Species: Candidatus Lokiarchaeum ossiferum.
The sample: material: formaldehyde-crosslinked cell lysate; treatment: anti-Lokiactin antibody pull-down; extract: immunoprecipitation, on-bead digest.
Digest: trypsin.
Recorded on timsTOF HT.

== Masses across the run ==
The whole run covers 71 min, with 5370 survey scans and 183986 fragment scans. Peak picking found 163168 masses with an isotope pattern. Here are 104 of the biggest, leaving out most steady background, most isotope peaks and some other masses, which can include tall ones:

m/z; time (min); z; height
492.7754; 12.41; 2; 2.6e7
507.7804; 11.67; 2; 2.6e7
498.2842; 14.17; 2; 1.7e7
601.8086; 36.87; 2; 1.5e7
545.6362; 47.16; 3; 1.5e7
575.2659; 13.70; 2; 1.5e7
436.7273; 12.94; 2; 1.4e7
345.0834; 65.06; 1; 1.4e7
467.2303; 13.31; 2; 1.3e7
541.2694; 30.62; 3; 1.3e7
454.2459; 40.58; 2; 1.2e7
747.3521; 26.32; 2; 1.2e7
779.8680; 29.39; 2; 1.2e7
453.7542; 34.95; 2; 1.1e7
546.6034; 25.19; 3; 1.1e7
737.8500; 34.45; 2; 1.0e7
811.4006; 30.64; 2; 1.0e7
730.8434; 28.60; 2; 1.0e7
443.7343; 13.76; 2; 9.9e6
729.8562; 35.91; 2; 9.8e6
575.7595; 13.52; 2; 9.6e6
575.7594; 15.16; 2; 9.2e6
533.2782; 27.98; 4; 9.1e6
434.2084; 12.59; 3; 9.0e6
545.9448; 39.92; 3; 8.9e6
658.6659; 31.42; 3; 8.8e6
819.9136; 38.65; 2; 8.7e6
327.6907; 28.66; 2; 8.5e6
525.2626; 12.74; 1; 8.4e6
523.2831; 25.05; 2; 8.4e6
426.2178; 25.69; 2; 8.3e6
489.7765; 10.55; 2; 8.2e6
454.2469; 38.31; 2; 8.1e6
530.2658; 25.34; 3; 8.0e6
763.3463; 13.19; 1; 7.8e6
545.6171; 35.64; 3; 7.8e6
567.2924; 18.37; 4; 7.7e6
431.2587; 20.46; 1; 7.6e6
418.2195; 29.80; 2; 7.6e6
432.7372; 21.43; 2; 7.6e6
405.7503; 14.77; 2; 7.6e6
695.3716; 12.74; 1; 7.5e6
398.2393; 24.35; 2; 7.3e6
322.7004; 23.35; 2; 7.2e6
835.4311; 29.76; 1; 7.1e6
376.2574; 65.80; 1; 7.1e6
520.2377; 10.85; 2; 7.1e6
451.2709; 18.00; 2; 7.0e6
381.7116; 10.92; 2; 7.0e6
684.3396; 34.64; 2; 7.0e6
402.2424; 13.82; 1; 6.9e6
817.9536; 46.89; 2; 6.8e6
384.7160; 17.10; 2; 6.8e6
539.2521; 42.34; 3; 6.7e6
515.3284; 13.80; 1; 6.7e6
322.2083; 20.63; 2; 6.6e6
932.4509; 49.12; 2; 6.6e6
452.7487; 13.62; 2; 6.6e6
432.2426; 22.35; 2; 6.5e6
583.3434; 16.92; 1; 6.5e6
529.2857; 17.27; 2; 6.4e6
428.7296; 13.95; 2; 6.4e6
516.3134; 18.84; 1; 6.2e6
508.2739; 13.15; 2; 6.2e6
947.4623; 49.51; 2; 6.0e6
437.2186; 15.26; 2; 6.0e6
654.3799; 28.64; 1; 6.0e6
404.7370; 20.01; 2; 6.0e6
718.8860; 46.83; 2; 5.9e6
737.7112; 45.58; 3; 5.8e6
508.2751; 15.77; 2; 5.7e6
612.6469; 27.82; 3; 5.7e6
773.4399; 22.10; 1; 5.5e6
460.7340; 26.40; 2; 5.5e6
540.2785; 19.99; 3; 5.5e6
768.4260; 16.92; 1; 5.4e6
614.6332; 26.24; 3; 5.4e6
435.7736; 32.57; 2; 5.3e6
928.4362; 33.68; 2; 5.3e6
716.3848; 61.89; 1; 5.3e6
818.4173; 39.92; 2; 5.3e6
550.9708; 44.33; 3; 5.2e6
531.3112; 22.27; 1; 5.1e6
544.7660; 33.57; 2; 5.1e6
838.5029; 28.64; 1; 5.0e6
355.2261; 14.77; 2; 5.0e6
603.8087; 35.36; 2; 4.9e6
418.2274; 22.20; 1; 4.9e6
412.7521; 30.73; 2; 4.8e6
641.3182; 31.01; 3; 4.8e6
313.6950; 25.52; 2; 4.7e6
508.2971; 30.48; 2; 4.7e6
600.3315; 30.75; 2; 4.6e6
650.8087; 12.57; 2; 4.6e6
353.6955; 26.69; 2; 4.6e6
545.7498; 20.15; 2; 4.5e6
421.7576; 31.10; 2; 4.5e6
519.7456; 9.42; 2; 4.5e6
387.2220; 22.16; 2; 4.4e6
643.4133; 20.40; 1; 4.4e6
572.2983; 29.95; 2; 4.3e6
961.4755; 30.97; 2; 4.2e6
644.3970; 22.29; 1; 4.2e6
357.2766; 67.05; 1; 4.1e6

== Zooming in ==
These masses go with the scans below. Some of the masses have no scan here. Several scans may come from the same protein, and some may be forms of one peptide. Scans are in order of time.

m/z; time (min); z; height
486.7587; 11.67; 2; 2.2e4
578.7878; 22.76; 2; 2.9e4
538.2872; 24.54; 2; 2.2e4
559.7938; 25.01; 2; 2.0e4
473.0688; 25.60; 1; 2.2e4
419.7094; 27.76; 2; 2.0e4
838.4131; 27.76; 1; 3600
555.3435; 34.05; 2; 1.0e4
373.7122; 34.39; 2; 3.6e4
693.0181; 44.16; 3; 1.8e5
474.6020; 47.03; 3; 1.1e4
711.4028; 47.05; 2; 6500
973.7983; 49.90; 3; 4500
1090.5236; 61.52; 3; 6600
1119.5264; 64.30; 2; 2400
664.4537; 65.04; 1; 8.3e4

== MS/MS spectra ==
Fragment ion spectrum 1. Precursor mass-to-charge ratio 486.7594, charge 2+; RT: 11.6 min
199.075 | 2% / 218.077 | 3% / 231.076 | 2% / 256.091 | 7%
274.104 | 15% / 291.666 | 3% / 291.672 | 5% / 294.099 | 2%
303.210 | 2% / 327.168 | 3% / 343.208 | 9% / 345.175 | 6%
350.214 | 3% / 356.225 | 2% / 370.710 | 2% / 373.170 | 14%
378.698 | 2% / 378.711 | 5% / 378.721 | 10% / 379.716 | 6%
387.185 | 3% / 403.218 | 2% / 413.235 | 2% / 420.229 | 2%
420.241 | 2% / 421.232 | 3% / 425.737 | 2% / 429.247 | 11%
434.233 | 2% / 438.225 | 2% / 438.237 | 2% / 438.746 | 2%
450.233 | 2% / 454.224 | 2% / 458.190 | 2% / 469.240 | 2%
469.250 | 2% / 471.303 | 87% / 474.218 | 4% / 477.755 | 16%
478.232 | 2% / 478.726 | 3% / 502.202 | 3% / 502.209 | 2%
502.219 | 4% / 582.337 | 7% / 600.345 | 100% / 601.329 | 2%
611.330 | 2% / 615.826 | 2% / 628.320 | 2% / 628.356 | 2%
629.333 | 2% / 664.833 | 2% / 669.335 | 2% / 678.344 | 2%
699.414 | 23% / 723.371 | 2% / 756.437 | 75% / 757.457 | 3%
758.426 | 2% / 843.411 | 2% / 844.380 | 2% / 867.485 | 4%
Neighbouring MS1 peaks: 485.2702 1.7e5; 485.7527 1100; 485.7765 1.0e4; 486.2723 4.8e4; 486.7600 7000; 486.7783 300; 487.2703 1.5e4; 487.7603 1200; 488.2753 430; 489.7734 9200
Fragment assignments: 303.21 is y2 | 471.30 is y4 | 600.35 is y5 | 699.41 is y6 | 350.21 is y6^2 | 756.44 is y7 | 378.72 is y7^2 | 429.25 is y8^2 | 274.10 is b3 | 373.17 is b4 | 502.22 is b5 | 582.34 is y5-H2O | 291.67 is y5-H2O^2 | 420.24 is y8-H2O^2 | 199.08 is b2-H2O | 256.09 is b3-H2O | 345.18 is a4 | 474.22 is a5 | 477.76 is parent-H2O^2 | 387.19 is TGVE internal
Assignment: DTGVEPARK
Posterior probability: 99%
Lower-ranked matches: n/a
From: Ketoisovalerate oxidoreductase subunit VorA (NEF87_002421, A0ABY6HRK0)

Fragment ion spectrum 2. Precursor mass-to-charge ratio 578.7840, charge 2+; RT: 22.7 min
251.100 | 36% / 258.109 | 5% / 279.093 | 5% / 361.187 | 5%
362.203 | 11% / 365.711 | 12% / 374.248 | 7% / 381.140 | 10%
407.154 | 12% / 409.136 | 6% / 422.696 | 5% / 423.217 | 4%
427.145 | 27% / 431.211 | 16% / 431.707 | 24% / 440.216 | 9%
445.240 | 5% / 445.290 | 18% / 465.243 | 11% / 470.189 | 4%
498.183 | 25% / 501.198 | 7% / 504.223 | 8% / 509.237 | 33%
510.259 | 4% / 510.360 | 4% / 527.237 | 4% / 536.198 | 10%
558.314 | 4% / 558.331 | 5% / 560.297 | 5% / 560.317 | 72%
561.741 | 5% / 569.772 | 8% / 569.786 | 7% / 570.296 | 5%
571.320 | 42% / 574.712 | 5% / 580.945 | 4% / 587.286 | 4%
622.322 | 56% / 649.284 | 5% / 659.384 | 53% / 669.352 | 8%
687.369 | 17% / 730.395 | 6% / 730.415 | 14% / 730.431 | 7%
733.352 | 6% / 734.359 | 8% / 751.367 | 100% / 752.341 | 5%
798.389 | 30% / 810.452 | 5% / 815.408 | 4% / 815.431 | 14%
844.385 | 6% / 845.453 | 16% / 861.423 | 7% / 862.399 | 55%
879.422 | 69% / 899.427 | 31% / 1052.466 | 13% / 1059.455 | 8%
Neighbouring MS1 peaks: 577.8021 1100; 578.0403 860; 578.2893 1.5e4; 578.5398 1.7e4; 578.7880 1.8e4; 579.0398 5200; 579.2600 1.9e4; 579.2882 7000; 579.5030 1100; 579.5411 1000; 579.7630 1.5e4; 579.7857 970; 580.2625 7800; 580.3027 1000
Fragment assignments: 374.25 is y3 | 445.29 is y4 | 560.32 is y5 | 659.38 is y6 | 730.42 is y7 | 365.71 is y7^2 | 845.45 is y8 | 427.15 is b4 | 498.18 is b5 | 409.14 is b4-H2O | 470.19 is a5 | 569.77 is parent-H2O^2 | 258.11 is DAA internal
Assignment: (-17.03)-QAEDAVDAARK
Posterior probability: 99%
Lower-ranked matches: n/a
From: Ketoisovalerate oxidoreductase subunit VorA (NEF87_002421, A0ABY6HRK0)
Another precursor seems to contribute: DYQELM(+15.99)NTK [z=2] - 362.20 is y3 | 407.15 is b3 | 509.24 is y4 | 536.20 is b4 | 622.32 is y5 | 649.28 is b5 | 751.37 is y6 | 879.42 is y7

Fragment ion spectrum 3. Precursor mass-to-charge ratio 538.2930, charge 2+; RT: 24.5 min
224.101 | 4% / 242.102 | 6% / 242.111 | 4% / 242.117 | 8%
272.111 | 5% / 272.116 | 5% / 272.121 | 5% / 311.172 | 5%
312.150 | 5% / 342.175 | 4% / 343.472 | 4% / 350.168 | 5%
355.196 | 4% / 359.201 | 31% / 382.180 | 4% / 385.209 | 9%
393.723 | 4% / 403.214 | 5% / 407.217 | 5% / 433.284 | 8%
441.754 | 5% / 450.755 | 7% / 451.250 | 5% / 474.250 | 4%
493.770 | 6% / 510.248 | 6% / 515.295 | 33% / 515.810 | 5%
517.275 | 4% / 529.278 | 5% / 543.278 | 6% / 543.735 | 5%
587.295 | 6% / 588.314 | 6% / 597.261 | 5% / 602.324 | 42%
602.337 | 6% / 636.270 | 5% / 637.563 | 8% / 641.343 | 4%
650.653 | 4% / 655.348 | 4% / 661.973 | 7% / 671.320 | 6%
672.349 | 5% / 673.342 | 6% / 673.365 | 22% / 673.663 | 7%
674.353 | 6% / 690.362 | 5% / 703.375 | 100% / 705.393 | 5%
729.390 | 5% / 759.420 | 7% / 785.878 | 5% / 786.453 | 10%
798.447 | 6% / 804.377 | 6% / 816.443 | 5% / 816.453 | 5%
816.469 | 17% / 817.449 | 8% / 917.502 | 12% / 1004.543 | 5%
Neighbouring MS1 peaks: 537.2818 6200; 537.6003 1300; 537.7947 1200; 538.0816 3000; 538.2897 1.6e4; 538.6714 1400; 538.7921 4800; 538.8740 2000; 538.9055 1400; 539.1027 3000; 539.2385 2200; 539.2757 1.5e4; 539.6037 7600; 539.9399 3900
Fragment assignments: 359.20 is y3 | 515.30 is y5 | 602.32 is y6 | 673.37 is y7 | 786.45 is y8 | 393.72 is y8^2 | 403.21 is b4 | 474.25 is b5 | 342.18 is y3-NH3 | 655.35 is y7-H2O | 272.12 is b3-H2O | 385.21 is b4-H2O | 543.28 is b6-H2O | 529.28 is parent-H2O^2
Assignment: TSTLASGVPSR
Posterior probability: 99%
Lower-ranked matches: n/a

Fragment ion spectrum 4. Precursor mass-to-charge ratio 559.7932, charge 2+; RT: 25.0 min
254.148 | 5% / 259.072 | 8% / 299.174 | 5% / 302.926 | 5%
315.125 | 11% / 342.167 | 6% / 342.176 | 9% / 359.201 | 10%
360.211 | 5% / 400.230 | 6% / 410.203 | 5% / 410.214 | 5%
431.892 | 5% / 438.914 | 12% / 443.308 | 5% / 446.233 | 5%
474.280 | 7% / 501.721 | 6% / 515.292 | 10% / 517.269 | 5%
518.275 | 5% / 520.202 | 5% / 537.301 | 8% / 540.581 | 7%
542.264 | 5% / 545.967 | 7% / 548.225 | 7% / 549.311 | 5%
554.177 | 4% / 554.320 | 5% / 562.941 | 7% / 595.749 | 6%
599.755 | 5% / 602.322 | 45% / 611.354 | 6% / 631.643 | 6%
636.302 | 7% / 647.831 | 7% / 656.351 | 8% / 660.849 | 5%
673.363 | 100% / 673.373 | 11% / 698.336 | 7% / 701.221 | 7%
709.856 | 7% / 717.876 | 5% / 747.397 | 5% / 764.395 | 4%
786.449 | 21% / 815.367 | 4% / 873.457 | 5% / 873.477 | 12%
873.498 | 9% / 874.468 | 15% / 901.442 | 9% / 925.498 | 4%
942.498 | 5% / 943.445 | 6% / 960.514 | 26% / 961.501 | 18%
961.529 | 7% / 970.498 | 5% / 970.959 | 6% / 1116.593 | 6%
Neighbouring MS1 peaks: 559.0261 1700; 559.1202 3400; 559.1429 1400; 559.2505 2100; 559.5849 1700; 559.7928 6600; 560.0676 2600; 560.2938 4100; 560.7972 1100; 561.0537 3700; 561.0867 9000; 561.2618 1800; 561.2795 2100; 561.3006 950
Compared with scan 3, the neutral mass is about 43.00 Da heavier. The peaks in common include that scan's y3, y5, y6, y7 and y8.
Fragment assignments: 359.20 is y3 | 515.29 is y5 | 602.32 is y6 | 673.36 is y7 | 786.45 is y8 | 446.23 is b4 | 517.27 is b5 | 342.18 is y3-NH3 | 315.13 is b3-H2O | 254.15 is GVP internal
Assignment: (+43.01)-TSTLASGVPSR
Posterior probability: 80%
Lower-ranked matches: n/a

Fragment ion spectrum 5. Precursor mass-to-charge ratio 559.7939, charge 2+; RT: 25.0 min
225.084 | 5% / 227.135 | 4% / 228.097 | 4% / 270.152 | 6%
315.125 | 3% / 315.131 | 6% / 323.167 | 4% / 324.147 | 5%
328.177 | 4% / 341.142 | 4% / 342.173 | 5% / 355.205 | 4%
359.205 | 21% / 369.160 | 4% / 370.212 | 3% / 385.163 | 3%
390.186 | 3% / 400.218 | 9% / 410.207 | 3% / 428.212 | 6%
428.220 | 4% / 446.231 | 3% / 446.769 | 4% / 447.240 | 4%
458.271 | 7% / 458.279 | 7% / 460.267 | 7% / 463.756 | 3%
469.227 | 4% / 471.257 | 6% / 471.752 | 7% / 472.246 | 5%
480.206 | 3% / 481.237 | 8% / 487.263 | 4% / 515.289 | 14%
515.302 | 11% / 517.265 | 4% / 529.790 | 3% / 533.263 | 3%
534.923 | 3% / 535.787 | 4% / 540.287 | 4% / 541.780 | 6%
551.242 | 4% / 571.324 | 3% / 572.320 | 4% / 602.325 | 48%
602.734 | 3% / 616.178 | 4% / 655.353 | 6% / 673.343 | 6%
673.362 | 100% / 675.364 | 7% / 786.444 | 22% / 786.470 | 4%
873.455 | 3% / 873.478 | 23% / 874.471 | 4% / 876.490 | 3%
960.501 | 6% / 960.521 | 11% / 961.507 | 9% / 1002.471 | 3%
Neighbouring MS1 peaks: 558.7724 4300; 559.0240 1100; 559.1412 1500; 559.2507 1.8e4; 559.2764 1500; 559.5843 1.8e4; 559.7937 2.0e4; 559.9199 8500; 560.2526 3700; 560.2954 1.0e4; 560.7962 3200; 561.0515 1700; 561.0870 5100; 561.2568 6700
Relative to scan 3, the neutral mass is about 43.00 Da heavier. Recurring here: scan 3's y3, y5, y6, y7 and y8. Shifted by that mass: that scan's b5 to 517.27.
Fragment assignments: 359.21 is y3 | 458.27 is y4 | 515.29 is y5 | 602.33 is y6 | 673.36 is y7 | 786.44 is y8 | 446.23 is b4 | 517.27 is b5 | 342.17 is y3-NH3 | 655.35 is y7-H2O | 328.18 is y7-H2O^2 | 315.13 is b3-H2O | 428.21 is b4-H2O
Assignment: (+43.01)-TSTLASGVPSR
Posterior probability: 75%
Lower-ranked matches: (+43.01)-TTSLASGVPSR (10%)
These differ by one swap of neighbours.

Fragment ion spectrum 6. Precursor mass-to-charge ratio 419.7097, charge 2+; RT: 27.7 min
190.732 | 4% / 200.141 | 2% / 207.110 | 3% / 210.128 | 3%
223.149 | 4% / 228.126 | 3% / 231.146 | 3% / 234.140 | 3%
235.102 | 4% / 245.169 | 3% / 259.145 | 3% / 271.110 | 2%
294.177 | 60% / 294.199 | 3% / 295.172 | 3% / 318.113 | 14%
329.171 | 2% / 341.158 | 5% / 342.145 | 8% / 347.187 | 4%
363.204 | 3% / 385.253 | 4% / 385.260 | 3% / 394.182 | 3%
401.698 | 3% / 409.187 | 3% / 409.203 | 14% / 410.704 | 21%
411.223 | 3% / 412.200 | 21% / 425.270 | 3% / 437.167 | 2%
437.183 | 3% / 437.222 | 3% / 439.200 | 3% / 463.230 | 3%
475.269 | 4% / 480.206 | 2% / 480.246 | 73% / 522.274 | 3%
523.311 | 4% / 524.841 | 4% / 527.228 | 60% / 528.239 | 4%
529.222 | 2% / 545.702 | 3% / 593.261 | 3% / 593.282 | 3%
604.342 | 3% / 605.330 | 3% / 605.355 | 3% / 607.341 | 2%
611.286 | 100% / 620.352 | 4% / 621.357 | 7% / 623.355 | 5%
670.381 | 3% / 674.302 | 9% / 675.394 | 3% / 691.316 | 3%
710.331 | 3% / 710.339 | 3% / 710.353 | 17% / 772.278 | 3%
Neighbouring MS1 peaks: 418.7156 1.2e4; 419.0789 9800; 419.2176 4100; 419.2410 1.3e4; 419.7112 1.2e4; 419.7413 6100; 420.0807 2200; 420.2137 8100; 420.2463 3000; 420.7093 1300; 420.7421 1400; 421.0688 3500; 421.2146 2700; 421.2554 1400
Fragment assignments: 294.18 is y2 | 409.20 is y3 | 480.25 is y4 | 611.29 is y5 | 710.35 is y6 | 593.28 is y5-H2O | 341.16 is b3-H2O | 342.15 is b3-NH3 | 412.20 is b4-H2O | 527.23 is b5-H2O | 674.30 is b6-H2O | 200.14 is a2 | 410.70 is parent-H2O^2 | 318.11 is MAD internal
Assignment: QVMADFK
Posterior probability: 99%
Lower-ranked matches: n/a
From: Ketoisovalerate oxidoreductase subunit VorA (NEF87_002421, A0ABY6HRK0)

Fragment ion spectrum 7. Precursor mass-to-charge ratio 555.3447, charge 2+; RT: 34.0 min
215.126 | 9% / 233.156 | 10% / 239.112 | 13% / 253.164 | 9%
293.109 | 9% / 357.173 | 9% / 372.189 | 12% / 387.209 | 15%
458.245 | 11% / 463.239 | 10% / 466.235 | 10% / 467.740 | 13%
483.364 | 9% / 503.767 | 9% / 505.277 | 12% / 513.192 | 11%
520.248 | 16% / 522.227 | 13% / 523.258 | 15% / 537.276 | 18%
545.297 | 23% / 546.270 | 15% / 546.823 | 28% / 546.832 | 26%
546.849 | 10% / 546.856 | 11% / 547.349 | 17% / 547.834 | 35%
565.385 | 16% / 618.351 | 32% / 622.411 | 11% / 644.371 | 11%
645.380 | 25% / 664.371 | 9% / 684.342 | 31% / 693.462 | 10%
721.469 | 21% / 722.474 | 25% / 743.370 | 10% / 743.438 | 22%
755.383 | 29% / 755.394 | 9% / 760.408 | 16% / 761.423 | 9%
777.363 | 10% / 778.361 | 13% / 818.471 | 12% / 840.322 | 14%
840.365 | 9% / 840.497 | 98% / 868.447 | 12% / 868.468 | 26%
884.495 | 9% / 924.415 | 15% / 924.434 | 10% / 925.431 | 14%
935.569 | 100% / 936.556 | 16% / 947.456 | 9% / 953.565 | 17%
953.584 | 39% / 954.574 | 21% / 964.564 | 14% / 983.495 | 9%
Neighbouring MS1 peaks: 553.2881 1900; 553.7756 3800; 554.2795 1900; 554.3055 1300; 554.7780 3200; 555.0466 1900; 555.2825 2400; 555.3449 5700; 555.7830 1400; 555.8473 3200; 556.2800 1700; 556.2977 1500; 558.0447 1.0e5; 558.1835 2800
Fragment assignments: 545.30 is y5 | 644.37 is y6 | 743.44 is y7 | 840.50 is y8 | 953.58 is y9 | 565.39 is b5 | 622.41 is b6 | 721.47 is b7 | 935.57 is b9 | 372.19 is y3-NH3 | 936.56 is y9-NH3 | 253.16 is b2-NH3 | 546.83 is parent-NH3^2
Assignment: RIPVVGVVDR
Posterior probability: 99%
Lower-ranked matches: n/a
From: Ketoisovalerate oxidoreductase subunit VorA (NEF87_002421, A0ABY6HRK0)

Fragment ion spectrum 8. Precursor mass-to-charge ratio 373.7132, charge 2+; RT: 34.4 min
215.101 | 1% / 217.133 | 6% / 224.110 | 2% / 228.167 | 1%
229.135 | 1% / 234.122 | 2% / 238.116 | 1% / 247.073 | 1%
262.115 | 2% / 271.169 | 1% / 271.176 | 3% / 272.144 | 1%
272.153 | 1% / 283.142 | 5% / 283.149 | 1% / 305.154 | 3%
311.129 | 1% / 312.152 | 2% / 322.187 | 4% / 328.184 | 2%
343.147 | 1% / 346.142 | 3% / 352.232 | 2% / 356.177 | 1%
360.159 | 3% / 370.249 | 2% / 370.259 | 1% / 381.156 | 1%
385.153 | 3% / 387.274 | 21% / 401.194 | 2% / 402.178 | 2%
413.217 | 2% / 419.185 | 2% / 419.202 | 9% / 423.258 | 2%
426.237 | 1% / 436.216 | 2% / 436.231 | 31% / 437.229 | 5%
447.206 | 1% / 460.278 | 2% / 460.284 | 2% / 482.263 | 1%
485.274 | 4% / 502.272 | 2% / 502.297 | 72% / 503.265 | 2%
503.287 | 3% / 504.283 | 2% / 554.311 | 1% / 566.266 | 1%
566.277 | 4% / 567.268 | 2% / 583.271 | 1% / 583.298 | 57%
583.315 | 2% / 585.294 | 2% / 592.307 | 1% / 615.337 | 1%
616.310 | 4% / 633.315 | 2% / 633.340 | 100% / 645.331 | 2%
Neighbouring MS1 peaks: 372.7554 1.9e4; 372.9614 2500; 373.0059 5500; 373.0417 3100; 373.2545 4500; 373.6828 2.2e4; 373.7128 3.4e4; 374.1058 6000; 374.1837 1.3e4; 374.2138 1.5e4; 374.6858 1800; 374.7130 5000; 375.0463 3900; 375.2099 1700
Fragment assignments: -
Assignment: no peptide assigned

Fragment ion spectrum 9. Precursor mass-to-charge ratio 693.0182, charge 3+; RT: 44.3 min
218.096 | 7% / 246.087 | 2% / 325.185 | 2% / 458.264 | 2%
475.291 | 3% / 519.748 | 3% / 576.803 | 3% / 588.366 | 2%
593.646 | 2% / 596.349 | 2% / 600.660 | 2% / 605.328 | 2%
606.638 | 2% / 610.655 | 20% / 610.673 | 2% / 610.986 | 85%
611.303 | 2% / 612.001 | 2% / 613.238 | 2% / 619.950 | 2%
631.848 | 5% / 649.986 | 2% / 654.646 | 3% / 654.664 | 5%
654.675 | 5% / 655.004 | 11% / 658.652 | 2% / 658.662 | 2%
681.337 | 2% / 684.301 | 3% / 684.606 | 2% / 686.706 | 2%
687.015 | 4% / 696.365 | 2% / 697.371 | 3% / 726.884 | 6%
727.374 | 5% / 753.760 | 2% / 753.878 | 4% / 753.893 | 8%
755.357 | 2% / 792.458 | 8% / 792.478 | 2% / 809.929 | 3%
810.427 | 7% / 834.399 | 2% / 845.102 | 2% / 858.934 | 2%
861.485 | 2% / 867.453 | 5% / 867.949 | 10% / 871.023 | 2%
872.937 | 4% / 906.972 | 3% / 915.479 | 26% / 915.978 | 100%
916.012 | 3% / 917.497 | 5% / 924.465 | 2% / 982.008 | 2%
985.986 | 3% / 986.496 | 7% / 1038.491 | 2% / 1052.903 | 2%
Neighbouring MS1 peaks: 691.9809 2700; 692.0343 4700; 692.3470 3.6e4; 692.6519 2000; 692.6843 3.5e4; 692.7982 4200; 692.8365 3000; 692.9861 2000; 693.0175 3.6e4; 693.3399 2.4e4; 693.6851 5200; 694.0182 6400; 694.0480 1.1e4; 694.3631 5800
Fragment assignments: -
Assignment: no peptide assigned

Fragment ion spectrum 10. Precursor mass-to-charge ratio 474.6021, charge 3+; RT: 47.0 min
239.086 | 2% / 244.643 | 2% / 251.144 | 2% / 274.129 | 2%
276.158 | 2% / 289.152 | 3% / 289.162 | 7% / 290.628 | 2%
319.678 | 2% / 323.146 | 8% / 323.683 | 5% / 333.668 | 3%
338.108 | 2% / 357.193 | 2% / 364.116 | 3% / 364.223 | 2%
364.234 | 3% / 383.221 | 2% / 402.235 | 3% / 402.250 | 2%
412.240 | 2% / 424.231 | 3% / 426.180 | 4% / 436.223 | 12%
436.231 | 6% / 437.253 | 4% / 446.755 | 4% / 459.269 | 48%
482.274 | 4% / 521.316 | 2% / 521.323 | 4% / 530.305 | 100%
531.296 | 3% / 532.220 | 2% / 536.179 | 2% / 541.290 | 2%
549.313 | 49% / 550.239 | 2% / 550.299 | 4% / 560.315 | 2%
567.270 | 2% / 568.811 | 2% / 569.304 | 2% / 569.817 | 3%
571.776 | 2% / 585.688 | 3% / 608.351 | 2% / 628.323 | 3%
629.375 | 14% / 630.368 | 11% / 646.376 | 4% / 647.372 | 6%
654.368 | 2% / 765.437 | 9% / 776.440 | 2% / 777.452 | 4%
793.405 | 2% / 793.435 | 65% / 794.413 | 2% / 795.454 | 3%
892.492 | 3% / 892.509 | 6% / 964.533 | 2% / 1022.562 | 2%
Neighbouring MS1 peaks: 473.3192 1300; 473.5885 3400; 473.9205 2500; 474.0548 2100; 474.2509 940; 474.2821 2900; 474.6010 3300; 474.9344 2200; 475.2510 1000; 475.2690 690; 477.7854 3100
Fragment assignments: 289.16 is y3 | 402.25 is y4 | 459.27 is y5 | 530.31 is y6 | 629.38 is y7 | 776.44 is y8 | 437.25 is y9^2 | 323.15 is b3 | 436.23 is b4 | 549.31 is b5 | 646.38 is b6 | 323.68 is b6^2 | 793.44 is b7 | 892.51 is b8 | 446.76 is b8^2 | 482.27 is b9^2 | 531.30 is b5-H2O | 521.32 is a5 | 765.44 is a7 | 364.23 is HII internal
Assignment: NAHIIPFVAGIGGR
Posterior probability: 99%
Lower-ranked matches: n/a
From: Ketoisovalerate oxidoreductase subunit VorA (NEF87_002421, A0ABY6HRK0)

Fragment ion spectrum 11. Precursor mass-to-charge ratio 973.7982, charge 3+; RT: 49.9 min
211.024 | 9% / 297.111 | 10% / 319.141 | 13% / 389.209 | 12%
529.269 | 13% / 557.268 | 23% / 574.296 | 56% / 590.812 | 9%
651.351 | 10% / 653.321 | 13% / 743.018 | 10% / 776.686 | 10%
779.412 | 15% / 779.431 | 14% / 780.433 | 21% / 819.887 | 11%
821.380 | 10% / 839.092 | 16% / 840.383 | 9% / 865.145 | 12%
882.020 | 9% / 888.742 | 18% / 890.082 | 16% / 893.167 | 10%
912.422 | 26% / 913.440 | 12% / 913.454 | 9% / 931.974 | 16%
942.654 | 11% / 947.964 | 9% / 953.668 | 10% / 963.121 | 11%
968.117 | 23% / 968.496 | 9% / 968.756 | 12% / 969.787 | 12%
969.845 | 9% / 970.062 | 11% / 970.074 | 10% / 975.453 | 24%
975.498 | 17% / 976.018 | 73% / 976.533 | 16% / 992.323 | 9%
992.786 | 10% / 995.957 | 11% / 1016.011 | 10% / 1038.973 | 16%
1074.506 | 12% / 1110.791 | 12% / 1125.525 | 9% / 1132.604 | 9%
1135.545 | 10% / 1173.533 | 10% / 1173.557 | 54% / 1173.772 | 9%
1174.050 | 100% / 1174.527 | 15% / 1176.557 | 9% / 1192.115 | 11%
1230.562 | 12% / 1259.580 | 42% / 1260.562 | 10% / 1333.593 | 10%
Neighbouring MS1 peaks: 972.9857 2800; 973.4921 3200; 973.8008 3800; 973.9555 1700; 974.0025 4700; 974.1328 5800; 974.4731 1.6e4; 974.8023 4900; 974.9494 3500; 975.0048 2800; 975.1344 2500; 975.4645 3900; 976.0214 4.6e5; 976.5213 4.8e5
Fragment assignments: 1173.56 is y10 | 1038.97 is y18^2 | 1074.51 is y19^2 | 1173.53 is y21^2 | 1230.56 is y22^2 | 888.74 is y24^3 | 912.42 is y25^3 | 574.30 is b6 | 557.27 is b6-NH3 | 913.44 is b10-NH3 | 968.12 is parent-NH3^3
Assignment: AIAFGNPTASPVC(+57.02)TDIMAVC(+57.02)QRDPEAK
Posterior probability: 60%
Lower-ranked matches: n/a
From: Ketoisovalerate oxidoreductase subunit VorA (NEF87_002421, A0ABY6HRK0), if the peptide is right

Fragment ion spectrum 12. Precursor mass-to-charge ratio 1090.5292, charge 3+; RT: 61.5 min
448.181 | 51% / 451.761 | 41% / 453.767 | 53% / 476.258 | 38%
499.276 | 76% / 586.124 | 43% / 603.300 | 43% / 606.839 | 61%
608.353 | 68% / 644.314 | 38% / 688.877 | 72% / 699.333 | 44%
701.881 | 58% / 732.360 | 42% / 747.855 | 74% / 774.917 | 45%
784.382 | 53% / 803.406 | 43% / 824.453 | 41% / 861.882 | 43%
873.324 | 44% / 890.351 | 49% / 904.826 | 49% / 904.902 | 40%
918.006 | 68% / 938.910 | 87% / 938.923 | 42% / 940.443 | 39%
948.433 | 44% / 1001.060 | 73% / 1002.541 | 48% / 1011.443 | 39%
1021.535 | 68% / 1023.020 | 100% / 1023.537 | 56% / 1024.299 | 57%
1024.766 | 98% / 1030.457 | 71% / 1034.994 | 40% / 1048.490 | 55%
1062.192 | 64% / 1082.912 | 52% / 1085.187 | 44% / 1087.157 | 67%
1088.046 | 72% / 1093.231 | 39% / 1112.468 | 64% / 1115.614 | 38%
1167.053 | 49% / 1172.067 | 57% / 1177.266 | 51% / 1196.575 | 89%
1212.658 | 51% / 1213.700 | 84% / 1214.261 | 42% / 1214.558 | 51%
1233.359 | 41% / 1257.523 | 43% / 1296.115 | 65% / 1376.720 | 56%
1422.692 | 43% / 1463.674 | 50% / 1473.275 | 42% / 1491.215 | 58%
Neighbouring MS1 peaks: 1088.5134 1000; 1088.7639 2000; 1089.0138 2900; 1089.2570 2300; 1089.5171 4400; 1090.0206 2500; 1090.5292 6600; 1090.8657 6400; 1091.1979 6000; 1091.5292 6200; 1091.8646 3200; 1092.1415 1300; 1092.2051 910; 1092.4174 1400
Fragment assignments: 1002.54 is y9 | 1115.61 is y10 | 1212.66 is y11 | 606.84 is y11^2 | 732.36 is b8 | 803.41 is b9 | 1463.67 is b15 | 1296.12 is y24-H2O^2 | 644.31 is b7-NH3
Assignment: GNLAAAYAAMDADIDC(+57.02)VTAYPITPQTTVVEK
Posterior probability: 60%
Lower-ranked matches: n/a
From: Ketoisovalerate oxidoreductase subunit VorA (NEF87_002421, A0ABY6HRK0), if the peptide is right

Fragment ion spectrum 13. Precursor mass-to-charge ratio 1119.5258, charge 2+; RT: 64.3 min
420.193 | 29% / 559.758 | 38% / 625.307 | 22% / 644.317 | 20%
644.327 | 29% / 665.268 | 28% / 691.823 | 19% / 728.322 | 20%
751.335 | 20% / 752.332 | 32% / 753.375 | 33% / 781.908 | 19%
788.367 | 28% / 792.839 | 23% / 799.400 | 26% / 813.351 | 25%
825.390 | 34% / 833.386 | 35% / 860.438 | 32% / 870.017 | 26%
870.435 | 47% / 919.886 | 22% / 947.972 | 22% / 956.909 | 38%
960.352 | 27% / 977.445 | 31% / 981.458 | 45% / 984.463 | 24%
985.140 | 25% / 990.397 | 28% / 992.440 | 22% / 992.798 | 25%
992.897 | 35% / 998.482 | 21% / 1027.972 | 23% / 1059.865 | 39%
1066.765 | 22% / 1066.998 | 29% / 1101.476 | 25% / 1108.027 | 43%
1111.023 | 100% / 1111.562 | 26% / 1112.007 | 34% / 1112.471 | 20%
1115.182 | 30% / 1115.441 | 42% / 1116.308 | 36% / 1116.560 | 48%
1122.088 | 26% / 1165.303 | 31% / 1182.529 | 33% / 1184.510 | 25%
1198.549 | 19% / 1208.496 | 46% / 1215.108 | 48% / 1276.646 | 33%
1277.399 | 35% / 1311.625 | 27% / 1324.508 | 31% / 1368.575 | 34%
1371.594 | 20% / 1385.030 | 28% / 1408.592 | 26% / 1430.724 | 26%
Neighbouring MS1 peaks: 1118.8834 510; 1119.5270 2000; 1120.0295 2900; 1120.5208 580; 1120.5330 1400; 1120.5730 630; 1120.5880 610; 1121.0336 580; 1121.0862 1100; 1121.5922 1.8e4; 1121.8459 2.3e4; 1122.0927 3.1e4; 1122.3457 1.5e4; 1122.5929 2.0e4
Fragment assignments: 833.39 is y7 | 1182.53 is y10 | 1368.58 is y11 | 870.44 is b9 | 644.32 is y5-NH3 | 625.31 is b7-H2O | 1111.02 is parent-NH3^2
Assignment: ALTGGGWNIWADYGDIMNQR
Posterior probability: 60%
Lower-ranked matches: n/a
From: Ketoisovalerate oxidoreductase subunit VorA (NEF87_002421, A0ABY6HRK0), if the peptide is right

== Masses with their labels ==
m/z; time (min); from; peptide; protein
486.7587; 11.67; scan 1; DTGVEPARK; Ketoisovalerate oxidoreductase subunit VorA (A0ABY6HRK0)
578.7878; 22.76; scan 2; (-17.03)-QAEDAVDAARK; Ketoisovalerate oxidoreductase subunit VorA (A0ABY6HRK0)
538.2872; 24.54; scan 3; TSTLASGVPSR; -
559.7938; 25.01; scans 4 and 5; (+43.01)-TSTLASGVPSR (uncertain); -
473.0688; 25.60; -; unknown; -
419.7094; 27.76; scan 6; QVMADFK; Ketoisovalerate oxidoreductase subunit VorA (A0ABY6HRK0)
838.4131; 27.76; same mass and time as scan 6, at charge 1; QVMADFK; Ketoisovalerate oxidoreductase subunit VorA (A0ABY6HRK0)
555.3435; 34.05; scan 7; RIPVVGVVDR; Ketoisovalerate oxidoreductase subunit VorA (A0ABY6HRK0)
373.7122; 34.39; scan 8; unknown; -
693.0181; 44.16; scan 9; unknown; -
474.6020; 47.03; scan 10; NAHIIPFVAGIGGR; Ketoisovalerate oxidoreductase subunit VorA (A0ABY6HRK0)
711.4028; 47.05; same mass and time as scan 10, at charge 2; NAHIIPFVAGIGGR; Ketoisovalerate oxidoreductase subunit VorA (A0ABY6HRK0)
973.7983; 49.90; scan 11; AIAFGNPTASPVC(+57.02)TDIMAVC(+57.02)QRDPEAK (uncertain); Ketoisovalerate oxidoreductase subunit VorA (A0ABY6HRK0), if the peptide is right
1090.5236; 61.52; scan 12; GNLAAAYAAMDADIDC(+57.02)VTAYPITPQTTVVEK (uncertain); Ketoisovalerate oxidoreductase subunit VorA (A0ABY6HRK0), if the peptide is right
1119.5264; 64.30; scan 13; ALTGGGWNIWADYGDIMNQR (uncertain); Ketoisovalerate oxidoreductase subunit VorA (A0ABY6HRK0), if the peptide is right
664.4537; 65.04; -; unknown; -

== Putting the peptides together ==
- Scans 1, 2, 6, 7 and 10: 5 peptides of Ketoisovalerate oxidoreductase subunit VorA (NEF87_002421, A0ABY6HRK0). These scans cover residues 247-253, 286-296, 323-332, 360-373 and 392-400 of its 430 residues. Scans 11, 12 and 13 may belong here too.